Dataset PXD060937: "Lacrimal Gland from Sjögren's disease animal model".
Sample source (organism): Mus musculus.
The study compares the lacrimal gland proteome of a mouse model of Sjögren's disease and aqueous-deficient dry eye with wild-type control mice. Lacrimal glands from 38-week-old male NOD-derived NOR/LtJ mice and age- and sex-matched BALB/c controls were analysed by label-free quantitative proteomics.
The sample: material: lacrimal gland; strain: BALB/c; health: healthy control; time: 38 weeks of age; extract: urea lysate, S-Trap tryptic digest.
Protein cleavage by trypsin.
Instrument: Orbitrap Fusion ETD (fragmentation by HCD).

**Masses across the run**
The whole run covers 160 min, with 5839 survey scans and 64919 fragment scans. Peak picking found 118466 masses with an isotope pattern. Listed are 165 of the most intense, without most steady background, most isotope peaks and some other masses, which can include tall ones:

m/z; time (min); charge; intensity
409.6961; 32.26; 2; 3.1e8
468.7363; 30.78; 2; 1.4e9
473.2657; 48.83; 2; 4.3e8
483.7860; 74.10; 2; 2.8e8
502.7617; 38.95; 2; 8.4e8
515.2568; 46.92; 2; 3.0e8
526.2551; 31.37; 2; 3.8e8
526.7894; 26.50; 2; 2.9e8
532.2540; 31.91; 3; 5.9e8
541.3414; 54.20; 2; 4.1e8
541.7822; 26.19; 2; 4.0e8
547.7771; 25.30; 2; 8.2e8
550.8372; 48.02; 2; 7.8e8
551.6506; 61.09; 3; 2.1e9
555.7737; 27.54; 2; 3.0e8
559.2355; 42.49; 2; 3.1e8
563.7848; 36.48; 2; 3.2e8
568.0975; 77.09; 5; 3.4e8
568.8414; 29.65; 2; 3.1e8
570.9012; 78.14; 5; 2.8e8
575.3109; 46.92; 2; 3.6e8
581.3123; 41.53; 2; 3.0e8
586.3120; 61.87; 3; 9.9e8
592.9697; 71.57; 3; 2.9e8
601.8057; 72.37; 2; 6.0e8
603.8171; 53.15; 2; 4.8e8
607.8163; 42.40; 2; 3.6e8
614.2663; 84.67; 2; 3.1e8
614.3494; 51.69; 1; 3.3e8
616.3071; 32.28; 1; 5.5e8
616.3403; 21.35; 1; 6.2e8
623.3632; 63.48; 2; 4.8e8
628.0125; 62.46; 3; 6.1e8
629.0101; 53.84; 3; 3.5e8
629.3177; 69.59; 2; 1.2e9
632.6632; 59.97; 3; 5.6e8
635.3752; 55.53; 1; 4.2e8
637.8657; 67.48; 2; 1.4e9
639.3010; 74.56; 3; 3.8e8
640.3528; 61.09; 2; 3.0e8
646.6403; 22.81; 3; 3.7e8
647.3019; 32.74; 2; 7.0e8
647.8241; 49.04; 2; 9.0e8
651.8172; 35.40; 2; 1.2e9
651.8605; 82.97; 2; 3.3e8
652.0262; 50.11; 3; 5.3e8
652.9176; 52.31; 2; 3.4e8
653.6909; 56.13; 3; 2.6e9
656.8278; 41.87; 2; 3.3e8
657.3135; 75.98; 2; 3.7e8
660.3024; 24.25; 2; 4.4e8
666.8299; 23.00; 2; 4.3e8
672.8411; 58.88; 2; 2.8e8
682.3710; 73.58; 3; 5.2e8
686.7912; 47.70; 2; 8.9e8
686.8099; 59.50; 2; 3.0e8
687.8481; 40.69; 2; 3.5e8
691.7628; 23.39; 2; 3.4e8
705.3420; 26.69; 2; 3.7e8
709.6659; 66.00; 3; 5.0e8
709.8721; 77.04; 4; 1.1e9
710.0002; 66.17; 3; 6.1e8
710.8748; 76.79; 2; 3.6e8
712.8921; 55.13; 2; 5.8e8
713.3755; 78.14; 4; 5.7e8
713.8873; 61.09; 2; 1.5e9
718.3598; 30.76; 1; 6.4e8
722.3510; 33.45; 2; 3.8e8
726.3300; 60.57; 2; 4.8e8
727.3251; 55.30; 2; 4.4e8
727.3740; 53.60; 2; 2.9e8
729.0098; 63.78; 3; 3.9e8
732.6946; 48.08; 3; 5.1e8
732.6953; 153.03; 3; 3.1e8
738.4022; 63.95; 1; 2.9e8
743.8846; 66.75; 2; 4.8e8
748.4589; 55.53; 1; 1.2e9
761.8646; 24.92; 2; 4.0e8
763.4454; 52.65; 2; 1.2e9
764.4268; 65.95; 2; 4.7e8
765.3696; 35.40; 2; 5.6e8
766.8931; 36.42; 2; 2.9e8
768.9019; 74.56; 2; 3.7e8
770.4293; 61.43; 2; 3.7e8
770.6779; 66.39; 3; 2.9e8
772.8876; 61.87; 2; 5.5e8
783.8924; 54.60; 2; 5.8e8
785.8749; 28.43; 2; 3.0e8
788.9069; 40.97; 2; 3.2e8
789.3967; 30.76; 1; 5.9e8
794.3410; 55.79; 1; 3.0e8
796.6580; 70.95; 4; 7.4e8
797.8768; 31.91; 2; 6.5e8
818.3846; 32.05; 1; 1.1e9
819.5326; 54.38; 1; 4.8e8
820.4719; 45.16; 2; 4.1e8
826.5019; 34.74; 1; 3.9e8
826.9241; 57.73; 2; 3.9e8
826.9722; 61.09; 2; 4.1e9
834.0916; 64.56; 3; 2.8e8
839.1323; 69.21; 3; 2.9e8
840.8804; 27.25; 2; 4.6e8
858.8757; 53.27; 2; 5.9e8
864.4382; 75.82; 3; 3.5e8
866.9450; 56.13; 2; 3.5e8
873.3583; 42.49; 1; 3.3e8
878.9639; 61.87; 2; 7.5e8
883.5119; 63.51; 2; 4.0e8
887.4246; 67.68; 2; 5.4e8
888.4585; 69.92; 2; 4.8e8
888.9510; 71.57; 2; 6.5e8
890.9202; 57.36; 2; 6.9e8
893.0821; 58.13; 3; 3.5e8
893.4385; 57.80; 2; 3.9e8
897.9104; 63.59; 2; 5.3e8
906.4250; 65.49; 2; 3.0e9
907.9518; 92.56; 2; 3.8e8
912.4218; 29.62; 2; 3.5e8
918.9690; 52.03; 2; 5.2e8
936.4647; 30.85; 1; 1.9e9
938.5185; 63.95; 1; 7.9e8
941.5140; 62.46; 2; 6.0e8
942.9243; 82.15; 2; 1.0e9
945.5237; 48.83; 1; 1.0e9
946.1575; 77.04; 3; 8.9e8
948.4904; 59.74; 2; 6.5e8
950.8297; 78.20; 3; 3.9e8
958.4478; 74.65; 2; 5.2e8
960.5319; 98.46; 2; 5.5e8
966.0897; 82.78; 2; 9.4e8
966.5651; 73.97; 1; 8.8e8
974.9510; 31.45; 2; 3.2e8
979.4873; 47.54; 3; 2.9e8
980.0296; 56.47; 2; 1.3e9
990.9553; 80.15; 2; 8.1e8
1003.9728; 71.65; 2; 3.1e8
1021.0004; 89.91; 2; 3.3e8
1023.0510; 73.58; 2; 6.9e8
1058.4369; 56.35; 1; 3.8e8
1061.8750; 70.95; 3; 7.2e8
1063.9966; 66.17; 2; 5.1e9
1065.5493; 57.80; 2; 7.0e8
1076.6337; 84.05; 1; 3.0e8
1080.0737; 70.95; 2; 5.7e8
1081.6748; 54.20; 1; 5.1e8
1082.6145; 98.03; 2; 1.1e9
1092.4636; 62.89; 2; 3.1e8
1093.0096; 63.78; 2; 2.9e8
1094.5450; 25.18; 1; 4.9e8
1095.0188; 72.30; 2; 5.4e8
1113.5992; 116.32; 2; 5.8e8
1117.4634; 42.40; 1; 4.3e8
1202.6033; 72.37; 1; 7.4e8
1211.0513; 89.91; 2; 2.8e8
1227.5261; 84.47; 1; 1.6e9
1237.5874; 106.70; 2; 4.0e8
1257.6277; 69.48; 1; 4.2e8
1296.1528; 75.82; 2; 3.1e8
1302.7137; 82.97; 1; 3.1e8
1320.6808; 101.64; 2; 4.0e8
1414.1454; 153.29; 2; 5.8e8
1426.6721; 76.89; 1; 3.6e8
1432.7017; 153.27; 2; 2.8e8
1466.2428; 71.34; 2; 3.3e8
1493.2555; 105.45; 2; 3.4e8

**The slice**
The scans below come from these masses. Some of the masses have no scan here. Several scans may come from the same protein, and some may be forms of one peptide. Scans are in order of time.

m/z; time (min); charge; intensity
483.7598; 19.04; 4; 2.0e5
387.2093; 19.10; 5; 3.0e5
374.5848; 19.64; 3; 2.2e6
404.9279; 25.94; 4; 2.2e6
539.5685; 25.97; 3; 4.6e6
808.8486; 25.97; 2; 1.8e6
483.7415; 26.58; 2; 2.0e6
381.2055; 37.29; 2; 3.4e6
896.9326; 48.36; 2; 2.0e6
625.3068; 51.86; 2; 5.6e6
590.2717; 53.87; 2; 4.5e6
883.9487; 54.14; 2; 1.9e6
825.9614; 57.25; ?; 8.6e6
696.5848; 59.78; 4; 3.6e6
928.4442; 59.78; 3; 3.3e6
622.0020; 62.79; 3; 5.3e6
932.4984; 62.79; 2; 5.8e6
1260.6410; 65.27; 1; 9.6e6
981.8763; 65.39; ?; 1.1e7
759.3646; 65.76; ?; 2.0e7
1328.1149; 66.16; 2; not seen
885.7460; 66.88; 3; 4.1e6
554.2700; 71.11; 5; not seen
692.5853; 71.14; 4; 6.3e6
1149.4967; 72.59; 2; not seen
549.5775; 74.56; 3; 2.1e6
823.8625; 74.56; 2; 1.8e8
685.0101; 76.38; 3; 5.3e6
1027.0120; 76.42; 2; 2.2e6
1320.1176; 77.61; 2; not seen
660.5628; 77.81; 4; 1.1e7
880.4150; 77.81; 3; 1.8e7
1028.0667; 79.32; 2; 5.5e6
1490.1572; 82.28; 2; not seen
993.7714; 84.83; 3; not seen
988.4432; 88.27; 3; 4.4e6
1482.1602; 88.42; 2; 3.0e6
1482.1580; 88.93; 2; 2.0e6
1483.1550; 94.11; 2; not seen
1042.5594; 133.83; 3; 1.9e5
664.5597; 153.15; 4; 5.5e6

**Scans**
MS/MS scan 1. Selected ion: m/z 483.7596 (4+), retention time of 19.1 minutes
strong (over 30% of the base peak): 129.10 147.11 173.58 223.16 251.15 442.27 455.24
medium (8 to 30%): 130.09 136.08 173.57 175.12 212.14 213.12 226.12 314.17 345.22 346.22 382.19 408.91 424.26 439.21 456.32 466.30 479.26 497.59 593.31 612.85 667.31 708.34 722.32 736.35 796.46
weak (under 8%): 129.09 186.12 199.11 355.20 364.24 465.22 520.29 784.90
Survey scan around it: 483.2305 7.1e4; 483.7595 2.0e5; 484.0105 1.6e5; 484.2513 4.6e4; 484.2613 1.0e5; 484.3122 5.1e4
Peptide call: HLLDNDGKDKPEKPPTK (99%)
From: Calpastatin (Cast, P51125)
Fragment ions: {"129.10": "y1-H2O", "251.15": "b2", "442.27": "y4", "223.16": "a2", "147.11": "y1", "130.09": "y1-NH3", "479.26": "b4", "796.46": "y7", "708.34": "b6", "346.22": "b3-H2O", "612.85": "y11^2+", "213.12": "y4-NH3^2+", "593.31": "b5", "424.26": "y4-H2O", "408.91": "y11^3+", "345.22": "y3", "497.59": "b13^3+", "355.20": "internal KPE", "199.11": "internal PT", "186.12": "internal GK", "364.24": "b3", "784.90": "y14^2+", "520.29": "y9^2+"}

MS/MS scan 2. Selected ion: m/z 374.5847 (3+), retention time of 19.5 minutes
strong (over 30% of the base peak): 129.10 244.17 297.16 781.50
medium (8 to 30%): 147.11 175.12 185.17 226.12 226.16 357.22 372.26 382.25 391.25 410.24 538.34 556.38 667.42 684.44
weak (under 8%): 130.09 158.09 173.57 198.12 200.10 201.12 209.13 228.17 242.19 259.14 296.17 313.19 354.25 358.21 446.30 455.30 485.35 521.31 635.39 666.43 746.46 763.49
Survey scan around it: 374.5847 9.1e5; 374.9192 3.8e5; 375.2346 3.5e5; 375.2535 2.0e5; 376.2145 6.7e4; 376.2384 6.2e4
Peptide call: unassigned

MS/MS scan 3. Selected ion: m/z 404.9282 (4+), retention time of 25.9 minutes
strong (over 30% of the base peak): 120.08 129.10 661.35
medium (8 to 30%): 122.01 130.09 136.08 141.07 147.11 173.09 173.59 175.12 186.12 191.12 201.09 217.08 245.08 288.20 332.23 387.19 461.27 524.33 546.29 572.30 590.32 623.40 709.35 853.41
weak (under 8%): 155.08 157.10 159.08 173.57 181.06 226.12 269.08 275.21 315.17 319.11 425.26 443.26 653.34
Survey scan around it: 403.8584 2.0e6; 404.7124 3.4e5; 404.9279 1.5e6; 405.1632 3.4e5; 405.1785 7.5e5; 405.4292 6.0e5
Peptide call: ADDKETC[+45.9877]FAEEGKK (90%)
From: Albumin (ALB, P02768, Homo sapiens), a common contaminant
Fragment ions: {"120.08": "F immonium", "129.10": "y1-H2O", "661.35": "y6", "590.32": "y5", "147.11": "y1", "186.12": "internal GK", "130.09": "y1-NH3", "461.27": "y4", "332.23": "y3", "173.09": "internal AE-CO", "201.09": "internal AE", "572.30": "y5-H2O", "275.21": "y2", "443.26": "y4-H2O", "159.08": "a2", "315.17": "internal EGK"}

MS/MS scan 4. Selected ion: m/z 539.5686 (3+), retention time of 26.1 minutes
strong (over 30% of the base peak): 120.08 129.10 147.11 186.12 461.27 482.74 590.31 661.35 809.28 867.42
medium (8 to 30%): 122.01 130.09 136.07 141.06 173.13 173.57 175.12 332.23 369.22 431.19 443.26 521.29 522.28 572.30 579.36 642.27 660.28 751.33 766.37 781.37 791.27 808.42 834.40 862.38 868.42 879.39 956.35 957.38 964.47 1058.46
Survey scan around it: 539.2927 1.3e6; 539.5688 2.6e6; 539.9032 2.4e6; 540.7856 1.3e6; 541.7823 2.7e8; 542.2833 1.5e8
The same neutral mass as scan 3, at another charge and at about the same time. Shared peaks include scan 3's y1, y3, y4, y5 and y6.
Peptide call: ADDKETC[+45.9877]FAEEGKK (99%)
From: Albumin (ALB, P02768, Homo sapiens), a common contaminant
Fragment ions: {"120.08": "F immonium", "129.10": "y1-H2O", "661.35": "y6", "590.31": "y5", "809.28": "b7", "147.11": "y1", "186.12": "internal GK", "461.27": "y4", "808.42": "y7", "332.23": "y3", "572.30": "y5-H2O", "660.28": "b6", "130.09": "y1-NH3", "443.26": "y4-H2O", "1058.46": "y9", "956.35": "b8", "791.27": "b7-H2O", "642.27": "b6-H2O"}

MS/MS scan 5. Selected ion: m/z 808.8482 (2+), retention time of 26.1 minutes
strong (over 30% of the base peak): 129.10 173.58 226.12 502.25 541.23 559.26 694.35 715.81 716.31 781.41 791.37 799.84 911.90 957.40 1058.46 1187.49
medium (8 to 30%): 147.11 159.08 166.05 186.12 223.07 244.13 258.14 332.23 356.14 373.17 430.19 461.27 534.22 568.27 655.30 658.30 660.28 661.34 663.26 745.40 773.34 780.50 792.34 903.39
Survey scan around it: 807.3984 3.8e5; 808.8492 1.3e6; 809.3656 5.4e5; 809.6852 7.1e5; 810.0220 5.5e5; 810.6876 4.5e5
The same neutral mass as scan 3, in a different charge state and at about the same time. The peaks in common include scan 3's y1, y3, y4 and y6.
Peptide call: ADDKETC[+45.9877]FAEEGKK (99%)
From: Albumin (ALB, P02768, Homo sapiens), a common contaminant
Fragment ions: {"129.10": "y1-H2O", "1058.46": "y9", "1187.49": "y10", "716.31": "y12^2+ M+1", "715.81": "y12^2+", "799.84": "precursor-H2O^2+", "957.40": "y8", "332.23": "y3", "461.27": "y4", "661.34": "y6", "658.30": "y11^2+", "159.08": "a2", "430.19": "b4", "660.28": "b6", "147.11": "y1"}

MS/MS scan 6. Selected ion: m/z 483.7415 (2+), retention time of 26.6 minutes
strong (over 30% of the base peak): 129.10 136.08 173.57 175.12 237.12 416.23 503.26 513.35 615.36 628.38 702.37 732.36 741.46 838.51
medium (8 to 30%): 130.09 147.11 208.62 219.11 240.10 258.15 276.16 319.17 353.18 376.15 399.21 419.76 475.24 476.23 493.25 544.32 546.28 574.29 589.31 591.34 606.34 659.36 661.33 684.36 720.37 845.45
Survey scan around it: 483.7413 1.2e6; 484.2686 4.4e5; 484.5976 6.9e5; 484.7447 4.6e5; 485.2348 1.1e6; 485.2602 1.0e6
Peptide call: TYE[-18.0106]TTLEK (80%); alternatively T[-18.0106]YETTLEK (5%)
Localization is not certain.
From: Albumin (ALB, P02768, Homo sapiens), a common contaminant
Fragment ions for the first candidate: {"237.12": "a2", "129.10": "y1-H2O", "702.37": "y6", "136.08": "Y immonium", "147.11": "y1", "376.15": "b3", "130.09": "y1-NH3", "258.15": "y2-H2O", "684.36": "y6-H2O", "591.34": "y5", "276.16": "y2"}

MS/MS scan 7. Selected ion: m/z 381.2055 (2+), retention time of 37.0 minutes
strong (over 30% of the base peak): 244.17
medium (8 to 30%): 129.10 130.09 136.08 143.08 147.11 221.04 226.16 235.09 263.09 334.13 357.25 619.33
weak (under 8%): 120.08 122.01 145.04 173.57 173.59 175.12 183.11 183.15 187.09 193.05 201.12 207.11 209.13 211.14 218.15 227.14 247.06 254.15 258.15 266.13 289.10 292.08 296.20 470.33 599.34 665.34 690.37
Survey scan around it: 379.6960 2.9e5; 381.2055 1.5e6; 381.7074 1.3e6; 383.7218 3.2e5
Peptide call: AAC[+45.9877]LLPK (99%)
From: Albumin (ALB, P02768, Homo sapiens), a common contaminant
Fragment ions: {"244.17": "y2", "147.11": "y1", "129.10": "y1-H2O", "235.09": "internal C[+45.9877]L-CO", "143.08": "b2", "226.16": "y2-H2O", "263.09": "internal C[+45.9877]L", "357.25": "y3", "130.09": "y1-NH3", "334.13": "internal AC[+45.9877]L", "619.33": "y5", "221.04": "internal AC[+45.9877]", "690.37": "y6", "193.05": "internal AC[+45.9877]-CO", "470.33": "y4", "292.08": "b3", "211.14": "internal LP", "183.15": "internal LP-CO", "227.14": "y2-NH3"}

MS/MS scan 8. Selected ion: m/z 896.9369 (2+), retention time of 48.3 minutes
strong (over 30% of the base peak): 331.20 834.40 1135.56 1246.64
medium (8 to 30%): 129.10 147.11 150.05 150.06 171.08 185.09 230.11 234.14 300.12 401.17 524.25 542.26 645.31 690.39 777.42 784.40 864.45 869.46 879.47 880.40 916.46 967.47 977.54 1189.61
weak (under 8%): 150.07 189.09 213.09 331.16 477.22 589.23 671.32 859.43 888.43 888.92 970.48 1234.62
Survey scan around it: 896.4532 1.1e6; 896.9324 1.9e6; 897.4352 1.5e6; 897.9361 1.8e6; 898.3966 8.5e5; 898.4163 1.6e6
Peptide call: STETQGPDLSSPYVPSK (99%)
From: Synaptotagmin-like protein 1 (Sytl1, Q99N80)
Fragment ions: {"331.20": "y3", "1246.64": "y12", "1189.61": "y11", "690.39": "y6", "864.45": "y8", "234.14": "y2", "300.12": "b3-H2O", "230.11": "internal TQ", "977.54": "y9", "147.11": "y1", "171.08": "b2-H2O", "129.10": "y1-H2O", "401.17": "b4-H2O", "185.09": "internal SP", "777.42": "y7", "888.43": "precursor-NH3^2+", "213.09": "internal PD", "189.09": "b2"}

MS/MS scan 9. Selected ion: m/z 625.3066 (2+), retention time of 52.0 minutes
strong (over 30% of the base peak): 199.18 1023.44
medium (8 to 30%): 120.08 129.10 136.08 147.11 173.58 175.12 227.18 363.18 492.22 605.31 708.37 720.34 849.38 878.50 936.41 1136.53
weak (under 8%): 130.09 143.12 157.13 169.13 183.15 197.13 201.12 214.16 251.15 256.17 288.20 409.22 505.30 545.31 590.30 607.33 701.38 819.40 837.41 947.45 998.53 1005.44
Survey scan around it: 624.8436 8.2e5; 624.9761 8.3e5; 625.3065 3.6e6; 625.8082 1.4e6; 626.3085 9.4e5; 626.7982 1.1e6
Peptide call: LLSSEDIEGMR (99%)
From: Methionine aminopeptidase 1 (Metap1, Q8BP48)
Fragment ions: {"1023.44": "y9", "199.18": "a2", "936.41": "y8", "605.31": "y5", "227.18": "b2", "720.34": "y6", "175.12": "y1", "363.18": "y3", "849.38": "y7", "1136.53": "y10", "492.22": "y4", "201.12": "internal LS"}

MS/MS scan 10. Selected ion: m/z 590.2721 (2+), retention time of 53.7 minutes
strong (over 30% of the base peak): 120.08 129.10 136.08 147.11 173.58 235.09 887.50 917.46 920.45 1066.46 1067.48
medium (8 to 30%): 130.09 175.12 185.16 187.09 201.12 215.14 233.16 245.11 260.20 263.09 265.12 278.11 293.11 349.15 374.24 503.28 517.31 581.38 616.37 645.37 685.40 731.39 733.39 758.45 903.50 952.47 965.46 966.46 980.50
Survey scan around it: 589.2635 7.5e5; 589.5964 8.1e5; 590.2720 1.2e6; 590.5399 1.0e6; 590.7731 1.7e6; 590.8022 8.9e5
Peptide call: IC[+45.9877]GEDLEGAVK (99%)
From: Endosome/lysosome-associated apoptosis and autophagy regulator 1 (Elapor1, A2AFS3)
Fragment ions: {"1066.46": "y10", "917.46": "y9", "235.09": "a2", "129.10": "y1-H2O", "147.11": "y1", "374.24": "y4", "130.09": "y1-NH3", "731.39": "y7", "503.28": "y5", "616.37": "y6", "263.09": "b2"}

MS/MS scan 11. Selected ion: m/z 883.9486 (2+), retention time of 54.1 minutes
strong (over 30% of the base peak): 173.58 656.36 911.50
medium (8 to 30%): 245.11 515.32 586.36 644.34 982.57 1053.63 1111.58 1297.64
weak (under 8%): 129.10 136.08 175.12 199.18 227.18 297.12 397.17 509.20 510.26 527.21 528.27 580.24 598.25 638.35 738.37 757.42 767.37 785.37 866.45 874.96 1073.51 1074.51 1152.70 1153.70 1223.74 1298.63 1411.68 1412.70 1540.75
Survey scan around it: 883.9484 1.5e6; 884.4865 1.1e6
Peptide call: ILENGEEAPGLGPSLDR (99%)
From: Synaptotagmin-like protein 1 (Sytl1, Q99N80)
Fragment ions: {"911.50": "y9", "1111.58": "y11", "644.34": "y6", "1297.64": "y13", "199.18": "a2", "227.18": "b2", "175.12": "y1", "1411.68": "y14", "874.96": "precursor-H2O^2+", "510.26": "b5-NH3", "1540.75": "y15", "785.37": "b7", "757.42": "y7", "767.37": "b7-H2O"}

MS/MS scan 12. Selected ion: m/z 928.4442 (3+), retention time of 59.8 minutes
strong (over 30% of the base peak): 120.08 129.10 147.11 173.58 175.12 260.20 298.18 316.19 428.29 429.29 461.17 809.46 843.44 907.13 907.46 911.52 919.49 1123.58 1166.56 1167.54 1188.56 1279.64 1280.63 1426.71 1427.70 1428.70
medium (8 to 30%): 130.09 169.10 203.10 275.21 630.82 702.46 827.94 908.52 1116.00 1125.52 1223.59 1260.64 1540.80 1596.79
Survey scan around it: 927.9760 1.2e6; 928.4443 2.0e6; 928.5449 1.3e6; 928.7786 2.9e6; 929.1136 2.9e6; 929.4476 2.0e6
Peptide call: LVRPEVDVM[+15.9949]C[+45.9877]TAFHDNEETFLKK (90%)
From: Albumin (ALB, P02768, Homo sapiens), a common contaminant
Fragment ions: {"129.10": "y1-H2O", "298.18": "b5^2+", "809.46": "b7", "147.11": "y1", "1123.58": "y9", "120.08": "F immonium", "908.52": "b8", "275.21": "y2", "630.82": "y10^2+", "1260.64": "y10", "130.09": "y1-NH3", "1116.00": "b19-H2O^2+"}

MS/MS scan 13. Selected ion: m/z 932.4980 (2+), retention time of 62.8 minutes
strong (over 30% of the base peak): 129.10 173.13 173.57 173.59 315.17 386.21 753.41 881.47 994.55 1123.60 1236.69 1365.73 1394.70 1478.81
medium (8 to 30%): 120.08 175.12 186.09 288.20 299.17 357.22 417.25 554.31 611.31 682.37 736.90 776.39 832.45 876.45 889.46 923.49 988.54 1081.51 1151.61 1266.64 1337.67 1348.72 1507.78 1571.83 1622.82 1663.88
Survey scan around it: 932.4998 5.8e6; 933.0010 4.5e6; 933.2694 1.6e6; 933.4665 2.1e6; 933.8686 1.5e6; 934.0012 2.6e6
Peptide call: TVNALEIELQAQHELR (99%)
From: Keratin, type I cuticular Ha3-I (Krt33a, Q8K0Y2) (or a close relative), a common contaminant
Fragment ions: {"1123.60": "y9", "1365.73": "y11", "1236.69": "y10", "386.21": "b4", "881.47": "y7", "994.55": "y8", "753.41": "y6", "1478.81": "y12", "315.17": "b3", "173.13": "a2", "175.12": "y1", "554.31": "y4", "299.17": "internal NAL", "186.09": "internal NA", "682.37": "y5", "288.20": "y2", "1348.72": "y11-NH3", "923.49": "precursor-H2O^2+", "832.45": "y14^2+", "417.25": "y3", "611.31": "b6-NH3", "1663.88": "y14"}

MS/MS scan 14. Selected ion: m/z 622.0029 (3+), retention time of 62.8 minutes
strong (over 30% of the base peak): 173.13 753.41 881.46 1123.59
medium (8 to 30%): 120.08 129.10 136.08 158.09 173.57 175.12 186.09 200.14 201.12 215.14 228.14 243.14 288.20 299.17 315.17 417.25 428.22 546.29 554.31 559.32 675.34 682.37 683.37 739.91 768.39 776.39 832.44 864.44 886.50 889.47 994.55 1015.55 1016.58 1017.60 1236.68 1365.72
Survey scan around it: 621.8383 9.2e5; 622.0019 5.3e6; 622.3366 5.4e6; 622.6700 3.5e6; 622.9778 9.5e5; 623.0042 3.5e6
Same neutral mass as scan 13, in a different charge state and at about the same time. Recurring here: scan 13's y5, y6, y7, y8, y9, y10, y11 and y14^2+.
Peptide call: TVNALEIELQAQHELR (99%)
From: Keratin, type I cuticular Ha3-I (Krt33a, Q8K0Y2) (or a close relative), a common contaminant
Fragment ions: {"173.13": "a2", "1123.59": "y9", "881.46": "y7", "753.41": "y6", "994.55": "y8", "1236.68": "y10", "243.14": "internal LE", "201.12": "b2", "175.12": "y1", "288.20": "y2", "299.17": "internal NAL", "554.31": "y4", "683.37": "y11^2+", "215.14": "internal LE-CO", "682.37": "y5", "1365.72": "y11", "832.44": "y14^2+", "158.09": "y1-NH3", "186.09": "internal NA", "739.91": "y12^2+", "428.22": "internal NALE", "417.25": "y3", "315.17": "b3", "864.44": "y7-NH3"}

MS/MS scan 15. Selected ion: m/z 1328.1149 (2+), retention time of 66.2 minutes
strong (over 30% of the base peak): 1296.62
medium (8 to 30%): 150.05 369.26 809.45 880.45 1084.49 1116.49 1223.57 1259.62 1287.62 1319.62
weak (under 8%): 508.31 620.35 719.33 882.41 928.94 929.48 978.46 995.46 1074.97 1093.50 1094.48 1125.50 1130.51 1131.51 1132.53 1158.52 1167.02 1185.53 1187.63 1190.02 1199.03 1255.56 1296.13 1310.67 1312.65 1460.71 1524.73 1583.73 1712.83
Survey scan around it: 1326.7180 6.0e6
Peptide call: LVRPEVDVM[+15.9949]C[+45.9877]TAFHDNEETFLK (90%)
From: Albumin (ALB, P02768, Homo sapiens), a common contaminant
Fragment ions: {"809.45": "b7", "1319.62": "precursor-NH3^2+", "880.45": "y7", "369.26": "b3", "1190.02": "b20-NH3^2+", "508.31": "y4", "995.46": "y8", "1132.53": "y9", "1312.65": "b12-CH4SO"}

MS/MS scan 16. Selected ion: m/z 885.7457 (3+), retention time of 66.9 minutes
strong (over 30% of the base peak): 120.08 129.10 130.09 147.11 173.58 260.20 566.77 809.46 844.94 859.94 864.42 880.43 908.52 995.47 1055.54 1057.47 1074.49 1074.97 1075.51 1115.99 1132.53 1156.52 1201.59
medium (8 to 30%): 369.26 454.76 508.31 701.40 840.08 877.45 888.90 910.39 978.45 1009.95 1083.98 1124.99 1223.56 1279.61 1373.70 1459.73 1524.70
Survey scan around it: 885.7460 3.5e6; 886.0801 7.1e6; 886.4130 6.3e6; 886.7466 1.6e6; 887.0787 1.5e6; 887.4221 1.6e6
Same neutral mass as scan 15, in a different charge state. Recurring here: scan 15's b3, b7, y4, y7, y8 and y9.
Peptide call: LVRPEVDVM[+15.9949]C[+45.9877]TAFHDNEETFLK (99%)
From: Albumin (ALB, P02768, Homo sapiens), a common contaminant
Fragment ions: {"809.46": "b7", "864.42": "precursor-CH4SO^3+", "120.08": "F immonium", "908.52": "b8", "995.47": "y8", "147.11": "y1", "1132.53": "y9", "129.10": "y1-H2O", "880.43": "y7", "1055.54": "b9", "1115.99": "b19-H2O^2+", "566.77": "y9^2+", "260.20": "y2", "130.09": "y1-NH3", "1279.61": "y10", "978.45": "y8-NH3", "369.26": "b3", "508.31": "y4", "1124.99": "b19^2+", "454.76": "b8^2+", "1009.95": "b17^2+"}

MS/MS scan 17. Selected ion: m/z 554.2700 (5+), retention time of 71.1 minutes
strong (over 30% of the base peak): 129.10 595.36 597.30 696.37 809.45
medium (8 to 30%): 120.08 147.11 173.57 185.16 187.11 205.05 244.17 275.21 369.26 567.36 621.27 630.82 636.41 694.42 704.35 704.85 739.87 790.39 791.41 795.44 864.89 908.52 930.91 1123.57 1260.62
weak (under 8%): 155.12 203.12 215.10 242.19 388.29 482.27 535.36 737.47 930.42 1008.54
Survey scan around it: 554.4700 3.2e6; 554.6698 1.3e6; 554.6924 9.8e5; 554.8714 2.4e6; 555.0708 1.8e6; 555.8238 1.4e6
Against scan 12, the neutral mass is about 16.00 Da lighter. The peaks in common include that scan's b7, b8, y1, y2, y9, y10 and y10^2+.
Peptide call: LVRPEVDVMC[+45.9877]TAFHDNEETFLKK (99%)
From: Albumin (ALB, P02768, Homo sapiens), a common contaminant
Fragment ions: {"809.45": "b7", "595.36": "b5", "129.10": "y1-H2O", "864.89": "y14^2+", "187.11": "internal VD-CO", "120.08": "F immonium", "908.52": "b8", "790.39": "y13^2+", "630.82": "y10^2+", "275.21": "y2", "739.87": "y12^2+", "185.16": "a2", "1123.57": "y9", "567.36": "a5", "369.26": "b3", "636.41": "y5", "147.11": "y1", "704.85": "y11^2+ M+1", "930.91": "y15^2+ M+1", "1260.62": "y10", "704.35": "y11^2+", "694.42": "b6", "482.27": "internal VRPE", "215.10": "internal VD", "535.36": "y4", "930.42": "y15^2+", "1008.54": "y8", "242.19": "internal LK", "388.29": "y3"}

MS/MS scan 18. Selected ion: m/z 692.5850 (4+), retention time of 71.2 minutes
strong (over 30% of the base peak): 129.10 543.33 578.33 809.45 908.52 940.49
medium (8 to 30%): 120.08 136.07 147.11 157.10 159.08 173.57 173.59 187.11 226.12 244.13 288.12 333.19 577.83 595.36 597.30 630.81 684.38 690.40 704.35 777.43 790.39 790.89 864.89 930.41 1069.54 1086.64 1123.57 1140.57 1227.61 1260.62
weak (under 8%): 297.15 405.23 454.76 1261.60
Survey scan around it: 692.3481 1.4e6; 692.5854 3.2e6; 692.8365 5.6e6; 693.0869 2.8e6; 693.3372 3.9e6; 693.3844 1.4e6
Same neutral mass as scan 17, in a different charge state and at about the same time. Shared peaks include scan 17's y1, y9, y10, y10^2+, y11^2+, y13^2+, y14^2+ and y15^2+.
Peptide call: LVRPEVDVMC[+45.9877]TAFHDNEETFLKK (90%)
From: Albumin (ALB, P02768, Homo sapiens), a common contaminant
Fragment ions: {"809.45": "b7", "578.33": "b5-NH3", "908.52": "b8", "129.10": "y1-H2O", "864.89": "y14^2+", "930.41": "y15^2+", "595.36": "b5", "147.11": "y1", "120.08": "F immonium", "1260.62": "y10", "790.89": "y13^2+ M+1", "1123.57": "y9", "790.39": "y13^2+", "630.81": "y10^2+", "704.35": "y11^2+", "405.23": "b7^2+", "454.76": "b8^2+"}
Likely co-fragmented peptide: GVSAEYSFPLWK (2+, m/z 692.35): b2 157.10, b3 244.13, y2 333.19, y4 543.33, y5 690.40, y6 777.43, y7 940.49, y8 1069.54, y9 1140.57, y10 1227.61

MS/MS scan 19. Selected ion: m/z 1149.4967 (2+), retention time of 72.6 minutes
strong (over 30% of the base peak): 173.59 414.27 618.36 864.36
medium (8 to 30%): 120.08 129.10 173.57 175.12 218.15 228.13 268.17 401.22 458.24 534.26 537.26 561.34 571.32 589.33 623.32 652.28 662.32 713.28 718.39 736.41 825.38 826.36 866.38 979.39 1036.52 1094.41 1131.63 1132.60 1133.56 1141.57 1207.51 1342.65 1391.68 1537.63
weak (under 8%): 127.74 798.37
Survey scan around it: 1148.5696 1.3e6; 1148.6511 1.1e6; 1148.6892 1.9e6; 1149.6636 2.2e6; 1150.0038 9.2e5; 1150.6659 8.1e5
Peptide call: VQTDAFVSNELDDPDDLQC[+45.9877]K (90%)
From: Translation initiation factor eIF2B subunit delta (Eif2b4, Q61749)
Fragment ions: {"864.36": "y7", "1537.63": "y13", "979.39": "y8", "228.13": "b2", "537.26": "y4", "1207.51": "y10", "120.08": "F immonium", "129.10": "y1-H2O", "652.28": "y5", "1094.41": "y9", "662.32": "b6"}

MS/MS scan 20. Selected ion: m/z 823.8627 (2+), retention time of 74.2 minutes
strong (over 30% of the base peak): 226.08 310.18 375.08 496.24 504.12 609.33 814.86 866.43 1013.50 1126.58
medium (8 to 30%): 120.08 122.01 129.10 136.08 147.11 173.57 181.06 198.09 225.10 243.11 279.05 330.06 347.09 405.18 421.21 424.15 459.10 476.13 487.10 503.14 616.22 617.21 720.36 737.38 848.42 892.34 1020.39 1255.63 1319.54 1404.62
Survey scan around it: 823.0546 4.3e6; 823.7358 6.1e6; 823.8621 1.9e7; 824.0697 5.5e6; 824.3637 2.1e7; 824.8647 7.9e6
Peptide call: QNC[+45.9877]ELFEQLGEYK (99%)
From: Albumin (ALB, P02768, Homo sapiens), a common contaminant
Fragment ions: {"1013.50": "y8", "496.24": "y4", "866.43": "y7", "1126.58": "y9", "310.18": "y2", "504.12": "b4-NH3", "609.33": "y5", "814.86": "precursor-H2O^2+", "375.08": "b3-NH3", "226.08": "b2-NH3", "1404.62": "y11", "737.38": "y6", "279.05": "internal C[+45.9877]E", "136.08": "Y immonium", "720.36": "y6-NH3", "225.10": "b2-H2O", "1255.63": "y10", "503.14": "b4-H2O", "243.11": "b2", "120.08": "F immonium", "617.21": "b5-NH3", "147.11": "y1", "616.22": "b5-H2O", "848.42": "y7-H2O", "1020.39": "b8-H2O", "129.10": "y1-H2O", "1319.54": "b11-H2O", "405.18": "internal FEQ", "892.34": "b7-H2O", "421.21": "y3-H2O"}

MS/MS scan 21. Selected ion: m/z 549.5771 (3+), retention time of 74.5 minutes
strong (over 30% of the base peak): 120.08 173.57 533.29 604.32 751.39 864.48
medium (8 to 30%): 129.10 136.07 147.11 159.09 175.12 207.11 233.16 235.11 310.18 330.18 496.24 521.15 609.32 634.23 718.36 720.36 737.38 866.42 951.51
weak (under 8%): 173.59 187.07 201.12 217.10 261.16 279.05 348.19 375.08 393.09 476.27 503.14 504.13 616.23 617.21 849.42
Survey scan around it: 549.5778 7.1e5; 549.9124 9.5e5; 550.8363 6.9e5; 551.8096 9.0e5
Same neutral mass as scan 20, in a different charge state and at about the same time. Recurring here: that scan's y1, y2, y4, y5, y6 and y7.
Peptide call: QNC[+45.9877]ELFEQLGEYK (99%)
From: Albumin (ALB, P02768, Homo sapiens), a common contaminant
Fragment ions: {"120.08": "F immonium", "496.24": "y4", "129.10": "y1-H2O", "609.32": "y5", "310.18": "y2", "866.42": "y7", "720.36": "y6-NH3", "136.07": "Y immonium", "521.15": "b4", "147.11": "y1", "634.23": "b5", "737.38": "y6", "616.23": "b5-H2O", "503.14": "b4-H2O", "375.08": "b3-NH3"}

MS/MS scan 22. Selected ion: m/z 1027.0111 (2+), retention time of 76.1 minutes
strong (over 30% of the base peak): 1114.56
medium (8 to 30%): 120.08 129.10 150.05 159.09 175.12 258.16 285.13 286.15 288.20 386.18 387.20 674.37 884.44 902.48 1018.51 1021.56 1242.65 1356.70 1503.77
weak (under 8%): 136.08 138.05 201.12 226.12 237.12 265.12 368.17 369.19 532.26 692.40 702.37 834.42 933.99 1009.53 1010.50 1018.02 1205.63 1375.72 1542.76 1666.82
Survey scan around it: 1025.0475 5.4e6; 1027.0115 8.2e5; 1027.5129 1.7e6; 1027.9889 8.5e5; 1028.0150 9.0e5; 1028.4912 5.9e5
Peptide call: WVTYFNKPDIDAWELR (99%)
From: Cytochrome c oxidase subunit 5A, mitochondrial (Cox5a, P12787)
Fragment ions: {"1114.56": "y9", "674.37": "y5", "1356.70": "y11", "902.48": "y7", "258.16": "a2", "1018.51": "precursor-NH3^2+", "884.44": "y14^2+", "1242.65": "y10", "1503.77": "y12", "175.12": "y1", "286.15": "b2", "387.20": "b3", "120.08": "F immonium", "288.20": "y2", "159.09": "W immonium", "136.08": "Y immonium", "265.12": "internal TY", "369.19": "b3-H2O", "1666.82": "y13", "1018.02": "precursor-H2O^2+", "237.12": "internal TY-CO", "201.12": "internal VT", "532.26": "b4-H2O", "933.99": "y15^2+"}

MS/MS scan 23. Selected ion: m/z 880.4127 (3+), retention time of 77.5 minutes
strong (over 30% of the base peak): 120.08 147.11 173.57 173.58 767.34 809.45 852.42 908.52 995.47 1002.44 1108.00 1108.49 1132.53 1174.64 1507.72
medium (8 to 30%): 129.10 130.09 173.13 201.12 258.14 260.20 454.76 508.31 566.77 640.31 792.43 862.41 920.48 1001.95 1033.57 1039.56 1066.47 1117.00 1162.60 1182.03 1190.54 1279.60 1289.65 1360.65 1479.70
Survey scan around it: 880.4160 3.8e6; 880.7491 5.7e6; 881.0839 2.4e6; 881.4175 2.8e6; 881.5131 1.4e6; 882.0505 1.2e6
Relative to scan 15, the neutral mass is about 16.00 Da lighter. Shared peaks include that scan's b7, y4, y8 and y9.
Peptide call: LVRPEVDVMC[+45.9877]TAFHDNEETFLK (99%)
From: Albumin (ALB, P02768, Homo sapiens), a common contaminant
Fragment ions: {"1108.49": "b19-NH3^2+", "809.45": "b7", "120.08": "F immonium", "908.52": "b8", "1132.53": "y9", "995.47": "y8", "147.11": "y1", "1108.00": "b19-H2O^2+", "1507.72": "b13", "1066.47": "b18^2+", "1360.65": "b12", "129.10": "y1-H2O", "260.20": "y2", "1117.00": "b19^2+", "1182.03": "b20-NH3^2+", "566.77": "y9^2+", "1039.56": "b9", "1279.60": "y10", "130.09": "y1-NH3", "1190.54": "b20^2+", "1001.95": "b17^2+", "792.43": "b7-NH3", "640.31": "y10^2+", "454.76": "b8^2+", "508.31": "y4"}

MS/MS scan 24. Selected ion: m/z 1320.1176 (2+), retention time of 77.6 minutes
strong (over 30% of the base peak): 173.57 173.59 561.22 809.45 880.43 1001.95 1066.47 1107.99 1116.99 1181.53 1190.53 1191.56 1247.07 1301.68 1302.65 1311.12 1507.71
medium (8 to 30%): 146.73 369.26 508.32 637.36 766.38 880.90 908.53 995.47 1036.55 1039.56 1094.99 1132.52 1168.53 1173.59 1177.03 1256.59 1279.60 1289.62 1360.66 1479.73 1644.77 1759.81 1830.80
Same neutral mass as scan 23, at another charge and at about the same time. Shared peaks include that scan's b17^2+, b18^2+, b19^2+, b20^2+, y4, y8, y9 and y10.
Peptide call: LVRPEVDVMC[+45.9877]TAFHDNEETFLK (99%)
From: Albumin (ALB, P02768, Homo sapiens), a common contaminant
Fragment ions: {"809.45": "b7", "1190.53": "b20^2+", "1107.99": "b19-H2O^2+", "1247.07": "b21^2+", "1116.99": "b19^2+", "1311.12": "precursor-H2O^2+", "1507.71": "b13", "1181.53": "b20-H2O^2+", "1066.47": "b18^2+", "1001.95": "b17^2+", "1360.66": "b12", "1132.52": "y9", "369.26": "b3", "995.47": "y8", "1759.81": "b15", "1039.56": "b9", "1289.62": "b11", "508.32": "y4", "637.36": "y5", "1830.80": "y15", "1279.60": "y10", "908.53": "b8", "1644.77": "b14"}

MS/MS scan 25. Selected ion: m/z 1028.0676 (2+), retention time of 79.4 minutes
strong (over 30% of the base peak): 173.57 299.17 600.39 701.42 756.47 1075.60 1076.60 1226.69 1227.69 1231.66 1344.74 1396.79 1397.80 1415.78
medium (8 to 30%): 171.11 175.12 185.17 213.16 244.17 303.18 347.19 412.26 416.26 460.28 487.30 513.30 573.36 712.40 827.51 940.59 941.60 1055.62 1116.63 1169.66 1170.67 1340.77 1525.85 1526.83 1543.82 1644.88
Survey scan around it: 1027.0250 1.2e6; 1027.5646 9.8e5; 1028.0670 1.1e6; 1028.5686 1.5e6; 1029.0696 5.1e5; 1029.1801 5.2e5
Peptide call: no reliable match
Part of the spectrum fits: VIESTQGLGNDLAGVLALQR (2+, m/z 1027.57): y1 175.12, b2 213.16, y2 303.18, y3 416.26, y4 487.30, y5 600.39, y7 756.47, y8 827.51, y9 940.59, y10 1055.62, y11 1169.66, y12 1226.69, y14 1396.79

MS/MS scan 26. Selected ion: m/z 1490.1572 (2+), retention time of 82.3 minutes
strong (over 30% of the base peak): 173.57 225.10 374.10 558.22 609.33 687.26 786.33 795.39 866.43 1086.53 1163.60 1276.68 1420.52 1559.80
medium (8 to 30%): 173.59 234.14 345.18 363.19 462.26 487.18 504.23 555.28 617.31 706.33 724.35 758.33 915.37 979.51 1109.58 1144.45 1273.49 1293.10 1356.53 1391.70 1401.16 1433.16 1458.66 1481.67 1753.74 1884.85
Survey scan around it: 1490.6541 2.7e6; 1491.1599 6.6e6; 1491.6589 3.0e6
Peptide call: SHC[+45.9877]IAEVENDEM[+15.9949]PADLPSLAADFVESK (99%)
From: Albumin (ALB, P02768, Homo sapiens), a common contaminant
Fragment ions: {"1163.60": "y11", "374.10": "b3", "687.26": "b6", "786.33": "b7", "1276.68": "y12", "866.43": "y8", "795.39": "y7", "609.33": "y5", "1420.52": "b12", "558.22": "b5", "1559.80": "y15", "225.10": "b2", "487.18": "b4", "724.35": "y6", "1273.49": "b11", "915.37": "b8", "1144.45": "b10", "555.28": "internal PSLAAD", "234.14": "y2", "345.18": "y3-H2O", "462.26": "y4", "363.19": "y3", "1391.70": "y13", "1356.53": "b12-CH4SO", "979.51": "y9", "758.33": "a7"}

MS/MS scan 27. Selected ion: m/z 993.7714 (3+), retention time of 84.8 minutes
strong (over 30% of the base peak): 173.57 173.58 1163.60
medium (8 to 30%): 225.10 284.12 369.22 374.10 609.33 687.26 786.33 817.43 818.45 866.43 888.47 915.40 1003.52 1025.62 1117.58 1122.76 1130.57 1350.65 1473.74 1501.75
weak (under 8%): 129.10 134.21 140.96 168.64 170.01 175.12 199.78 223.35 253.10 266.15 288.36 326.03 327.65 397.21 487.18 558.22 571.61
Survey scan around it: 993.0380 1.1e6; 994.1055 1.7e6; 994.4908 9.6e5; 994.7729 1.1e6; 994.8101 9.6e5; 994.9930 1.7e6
Same neutral mass as scan 26, in a different charge state, but 3 min later. Shared peaks include that scan's b3, b4, b5, b6, b7, y5, y8 and y11.
Peptide call: SHC[+45.9877]IAEVENDEM[+15.9949]PADLPSLAADFVESK (90%)
From: Albumin (ALB, P02768, Homo sapiens), a common contaminant
Fragment ions: {"173.58": "y3-NH3^2+", "1163.60": "y11", "284.12": "internal PAD", "866.43": "y8", "687.26": "b6", "786.33": "b7", "374.10": "b3", "369.22": "internal PSLA", "609.33": "y5", "225.10": "b2", "558.22": "b5", "487.18": "b4", "397.21": "internal PADL", "129.10": "y1-H2O"}

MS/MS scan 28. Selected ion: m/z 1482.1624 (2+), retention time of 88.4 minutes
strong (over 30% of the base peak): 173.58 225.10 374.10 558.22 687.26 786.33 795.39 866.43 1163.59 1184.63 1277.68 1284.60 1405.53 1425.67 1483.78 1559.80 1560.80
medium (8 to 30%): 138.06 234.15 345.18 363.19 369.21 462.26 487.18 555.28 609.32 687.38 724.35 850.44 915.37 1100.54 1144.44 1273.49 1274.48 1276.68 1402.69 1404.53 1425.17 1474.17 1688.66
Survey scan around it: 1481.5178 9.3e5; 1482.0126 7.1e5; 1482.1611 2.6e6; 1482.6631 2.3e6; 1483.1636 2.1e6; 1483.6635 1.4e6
Compared with scan 27, the neutral mass is about 15.98 Da lighter. Shared peaks include scan 27's b3, b4, b5, b6, b7, y5, y8 and y11.
Peptide call: SHC[+45.9877]IAEVENDEMPADLPSLAADFVESK (99%)
From: Albumin (ALB, P02768, Homo sapiens), a common contaminant
Fragment ions: {"1163.59": "y11", "374.10": "b3", "687.26": "b6", "1560.80": "y15 M+1", "786.33": "b7", "1559.80": "y15", "795.39": "y7", "866.43": "y8", "225.10": "b2", "558.22": "b5", "1277.68": "y12 M+1", "1405.53": "b12 M+1", "487.18": "b4", "1274.48": "b11 M+1", "609.32": "y5", "1273.49": "b11", "1404.53": "b12", "724.35": "y6", "915.37": "b8", "1276.68": "y12", "345.18": "y3-H2O", "1144.44": "b10", "234.15": "y2", "462.26": "y4", "363.19": "y3", "369.21": "internal PSLA", "555.28": "internal PSLAAD"}

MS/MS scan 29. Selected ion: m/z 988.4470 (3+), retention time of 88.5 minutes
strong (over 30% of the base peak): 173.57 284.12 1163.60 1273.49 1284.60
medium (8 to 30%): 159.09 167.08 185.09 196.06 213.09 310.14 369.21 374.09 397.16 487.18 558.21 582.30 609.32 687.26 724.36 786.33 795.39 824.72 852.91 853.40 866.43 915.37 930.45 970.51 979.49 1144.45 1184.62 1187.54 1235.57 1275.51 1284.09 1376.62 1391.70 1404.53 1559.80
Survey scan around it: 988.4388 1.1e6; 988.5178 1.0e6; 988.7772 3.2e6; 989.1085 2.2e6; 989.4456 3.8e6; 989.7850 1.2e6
The same neutral mass as scan 28, at another charge and at about the same time. The peaks in common include that scan's b11, b12, y5, y6, y7, y8, y11 and y15.
Peptide call: SHC[+45.9877]IAEVENDEMPADLPSLAADFVESK (90%)
From: Albumin (ALB, P02768, Homo sapiens), a common contaminant
Fragment ions: {"1163.60": "y11", "284.12": "internal PAD", "1273.49": "b11", "185.09": "internal PS", "1404.53": "b12", "786.33": "b7", "687.26": "b6", "866.43": "y8", "1559.80": "y15", "609.32": "y5", "915.37": "b8", "369.21": "internal PSLA", "795.39": "y7", "582.30": "y11^2+", "374.09": "b3", "1144.45": "b10", "558.21": "b5", "724.36": "y6", "487.18": "b4", "1391.70": "y13", "979.49": "y9", "167.08": "internal PS-H2O"}

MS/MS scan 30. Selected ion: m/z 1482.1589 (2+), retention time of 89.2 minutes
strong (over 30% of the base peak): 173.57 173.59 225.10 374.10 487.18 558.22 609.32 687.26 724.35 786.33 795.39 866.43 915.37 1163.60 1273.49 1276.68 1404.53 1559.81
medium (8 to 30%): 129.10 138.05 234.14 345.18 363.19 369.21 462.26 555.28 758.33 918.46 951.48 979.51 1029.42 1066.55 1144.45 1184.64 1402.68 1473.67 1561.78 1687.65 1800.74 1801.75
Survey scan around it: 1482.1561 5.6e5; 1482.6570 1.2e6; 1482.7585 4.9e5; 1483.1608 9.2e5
Same precursor as scan 28. The peaks in common include scan 28's y4, y5, y6, y7, y8, y11, y12 and y15.
Peptide call: SHC[+45.9877]IAEVENDEMPADLPSLAADFVESK (99%)
From: Albumin (ALB, P02768, Homo sapiens), a common contaminant
Fragment ions: {"1163.60": "y11", "687.26": "b6", "374.10": "b3", "786.33": "b7", "1559.81": "y15", "1404.53": "b12", "1273.49": "b11", "866.43": "y8", "609.32": "y5", "558.22": "b5", "225.10": "b2", "487.18": "b4", "1276.68": "y12", "795.39": "y7", "915.37": "b8", "724.35": "y6", "1144.45": "b10", "363.19": "y3", "1801.75": "b16 M+1", "345.18": "y3-H2O", "979.51": "y9", "555.28": "internal PSLAAD", "462.26": "y4", "1029.42": "b9", "1800.74": "b16", "234.14": "y2", "129.10": "y1-H2O", "1687.65": "b15", "1066.55": "y10", "369.21": "internal PSLA"}

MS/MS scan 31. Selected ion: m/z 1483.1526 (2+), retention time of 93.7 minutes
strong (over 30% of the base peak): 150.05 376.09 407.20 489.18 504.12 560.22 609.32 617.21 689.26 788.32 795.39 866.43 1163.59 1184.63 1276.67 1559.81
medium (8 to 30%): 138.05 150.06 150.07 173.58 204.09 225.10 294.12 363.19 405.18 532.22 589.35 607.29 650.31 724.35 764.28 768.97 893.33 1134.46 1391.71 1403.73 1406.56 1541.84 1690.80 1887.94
Compared with scan 29, the neutral mass is about 1.97 Da heavier. Recurring here: scan 29's y5, y6, y7, y8, y11, y13 and y15.
Peptide call: SHC[+47.9847]IAEVENDEMPADLPSLAADFVESK (90%)
From: Albumin (ALB, P02768, Homo sapiens), a common contaminant
Fragment ions: {"1163.59": "y11", "689.26": "b6", "489.18": "b4", "376.09": "b3", "1559.81": "y15", "560.22": "b5", "788.32": "b7", "866.43": "y8", "1276.67": "y12", "609.32": "y5", "795.39": "y7", "724.35": "y6", "225.10": "b2", "1391.71": "y13", "363.19": "y3", "532.22": "a5", "405.18": "internal AADF"}

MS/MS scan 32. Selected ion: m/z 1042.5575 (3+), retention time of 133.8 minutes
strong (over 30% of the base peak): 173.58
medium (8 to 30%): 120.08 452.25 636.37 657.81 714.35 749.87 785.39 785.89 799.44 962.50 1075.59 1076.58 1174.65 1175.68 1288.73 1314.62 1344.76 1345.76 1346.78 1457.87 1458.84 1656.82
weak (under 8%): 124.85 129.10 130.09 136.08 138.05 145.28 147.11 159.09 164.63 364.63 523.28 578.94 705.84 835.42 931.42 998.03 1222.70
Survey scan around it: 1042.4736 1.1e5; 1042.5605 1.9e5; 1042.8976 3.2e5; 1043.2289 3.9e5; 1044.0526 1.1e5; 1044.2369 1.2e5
Peptide call: GTWNGPWVSTEVLAAVIGIVIYYLAFSAK (90%)
From: Translocon-associated protein subunit delta (Ssr4, Q62186)
Fragment ions: {"1345.76": "y12 M+1", "1344.76": "y12", "1075.59": "y9", "962.50": "y8", "452.25": "y4", "1174.65": "y10", "1457.87": "y13", "120.08": "F immonium", "799.44": "y7", "636.37": "y6", "1314.62": "b12", "523.28": "y5", "147.11": "y1", "136.08": "Y immonium", "159.09": "W immonium", "129.10": "y1-H2O", "130.09": "y1-NH3"}

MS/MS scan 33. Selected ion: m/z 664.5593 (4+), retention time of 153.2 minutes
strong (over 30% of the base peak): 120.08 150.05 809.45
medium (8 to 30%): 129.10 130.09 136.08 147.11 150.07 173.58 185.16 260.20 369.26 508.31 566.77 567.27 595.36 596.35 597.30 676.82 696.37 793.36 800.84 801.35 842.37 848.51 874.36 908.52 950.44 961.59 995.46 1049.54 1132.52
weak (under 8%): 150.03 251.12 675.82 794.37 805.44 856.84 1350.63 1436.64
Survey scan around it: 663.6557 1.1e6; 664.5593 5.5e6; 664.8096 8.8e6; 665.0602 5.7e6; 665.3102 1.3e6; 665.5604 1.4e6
Same neutral mass as scan 15, at another charge, but 87 min later. Shared peaks include that scan's b3, b7, y4, y8 and y9.
Peptide call: LVRPEVDVM[+15.9949]C[+45.9877]TAFHDNEETFLK (99%)
From: Albumin (ALB, P02768, Homo sapiens), a common contaminant
Fragment ions: {"809.45": "b7", "120.08": "F immonium", "908.52": "b8", "595.36": "b5", "800.84": "y13^2+", "1132.52": "y9", "129.10": "y1-H2O", "567.27": "y9^2+ M+1", "995.46": "y8", "147.11": "y1", "874.36": "y14^2+", "508.31": "y4", "130.09": "y1-NH3", "260.20": "y2", "842.37": "y14-CH4SO^2+", "566.77": "y9^2+", "185.16": "a2", "369.26": "b3", "1350.63": "y11", "675.82": "y11^2+"}

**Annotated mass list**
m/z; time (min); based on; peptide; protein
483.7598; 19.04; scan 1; HLLDNDGKDKPEKPPTK; Cast
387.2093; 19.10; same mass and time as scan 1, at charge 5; HLLDNDGKDKPEKPPTK; Cast
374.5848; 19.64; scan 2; unassigned; -
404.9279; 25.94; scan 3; ADDKETC[+45.9877]FAEEGKK; ALB of Homo sapiens, a contaminant
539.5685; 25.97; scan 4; ADDKETC[+45.9877]FAEEGKK; ALB of Homo sapiens, a contaminant
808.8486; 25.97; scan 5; ADDKETC[+45.9877]FAEEGKK; ALB of Homo sapiens, a contaminant
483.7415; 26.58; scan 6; TYE[-18.0106]TTLEK (site uncertain); ALB of Homo sapiens, a contaminant
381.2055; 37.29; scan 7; AAC[+45.9877]LLPK; ALB of Homo sapiens, a contaminant
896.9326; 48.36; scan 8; STETQGPDLSSPYVPSK; Sytl1
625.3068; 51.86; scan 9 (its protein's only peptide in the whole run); LLSSEDIEGMR; Metap1 (rests on one peptide)
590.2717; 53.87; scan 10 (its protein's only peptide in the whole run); IC[+45.9877]GEDLEGAVK; Elapor1 (rests on one peptide)
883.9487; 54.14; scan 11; ILENGEEAPGLGPSLDR; Sytl1
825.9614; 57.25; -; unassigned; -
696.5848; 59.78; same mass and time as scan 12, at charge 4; LVRPEVDVM[+15.9949]C[+45.9877]TAFHDNEETFLKK; ALB of Homo sapiens, a contaminant
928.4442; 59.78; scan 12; LVRPEVDVM[+15.9949]C[+45.9877]TAFHDNEETFLKK; ALB of Homo sapiens, a contaminant
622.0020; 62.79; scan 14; TVNALEIELQAQHELR; Krt33a (or a close relative), a contaminant
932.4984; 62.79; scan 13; TVNALEIELQAQHELR; Krt33a (or a close relative), a contaminant
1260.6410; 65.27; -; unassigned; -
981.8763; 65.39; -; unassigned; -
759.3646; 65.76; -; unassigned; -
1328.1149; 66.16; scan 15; LVRPEVDVM[+15.9949]C[+45.9877]TAFHDNEETFLK; ALB of Homo sapiens, a contaminant
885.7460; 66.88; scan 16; LVRPEVDVM[+15.9949]C[+45.9877]TAFHDNEETFLK; ALB of Homo sapiens, a contaminant
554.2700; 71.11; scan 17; LVRPEVDVMC[+45.9877]TAFHDNEETFLKK; ALB of Homo sapiens, a contaminant
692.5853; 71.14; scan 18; LVRPEVDVMC[+45.9877]TAFHDNEETFLKK; ALB of Homo sapiens, a contaminant
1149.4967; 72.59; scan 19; VQTDAFVSNELDDPDDLQC[+45.9877]K; Eif2b4
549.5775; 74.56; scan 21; QNC[+45.9877]ELFEQLGEYK; ALB of Homo sapiens, a contaminant
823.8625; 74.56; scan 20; QNC[+45.9877]ELFEQLGEYK; ALB of Homo sapiens, a contaminant
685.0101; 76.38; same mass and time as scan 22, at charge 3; WVTYFNKPDIDAWELR; Cox5a
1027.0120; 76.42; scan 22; WVTYFNKPDIDAWELR; Cox5a
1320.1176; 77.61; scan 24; LVRPEVDVMC[+45.9877]TAFHDNEETFLK; ALB of Homo sapiens, a contaminant
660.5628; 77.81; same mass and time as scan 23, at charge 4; LVRPEVDVMC[+45.9877]TAFHDNEETFLK; ALB of Homo sapiens, a contaminant
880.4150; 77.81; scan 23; LVRPEVDVMC[+45.9877]TAFHDNEETFLK; ALB of Homo sapiens, a contaminant
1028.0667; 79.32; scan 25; unassigned; -
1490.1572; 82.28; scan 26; SHC[+45.9877]IAEVENDEM[+15.9949]PADLPSLAADFVESK; ALB of Homo sapiens, a contaminant
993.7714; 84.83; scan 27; SHC[+45.9877]IAEVENDEM[+15.9949]PADLPSLAADFVESK; ALB of Homo sapiens, a contaminant
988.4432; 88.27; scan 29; SHC[+45.9877]IAEVENDEMPADLPSLAADFVESK; ALB of Homo sapiens, a contaminant
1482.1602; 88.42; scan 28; SHC[+45.9877]IAEVENDEMPADLPSLAADFVESK; ALB of Homo sapiens, a contaminant
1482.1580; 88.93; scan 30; SHC[+45.9877]IAEVENDEMPADLPSLAADFVESK; ALB of Homo sapiens, a contaminant
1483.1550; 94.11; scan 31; SHC[+47.9847]IAEVENDEMPADLPSLAADFVESK; ALB of Homo sapiens, a contaminant
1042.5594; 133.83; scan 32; GTWNGPWVSTEVLAAVIGIVIYYLAFSAK; Ssr4
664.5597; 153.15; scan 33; LVRPEVDVM[+15.9949]C[+45.9877]TAFHDNEETFLK; ALB of Homo sapiens, a contaminant

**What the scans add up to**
- Scans 3, 4, 5, 6, 7, 12, 15, 16, 17, 18, 20, 21, 23, 24, 26, 27, 28, 29, 30, 31 and 33: 7 peptides of Albumin (ALB, P02768, Homo sapiens), a common contaminant. These scans cover residues 139-161, 199-205, 311-337, 376-383, 414-426 and 585-598 of its 609 residues.
- Scans 8 and 11: 2 peptides of Synaptotagmin-like protein 1 (Sytl1, Q99N80). These scans cover residues 150-166 and 222-238 of its 567 residues.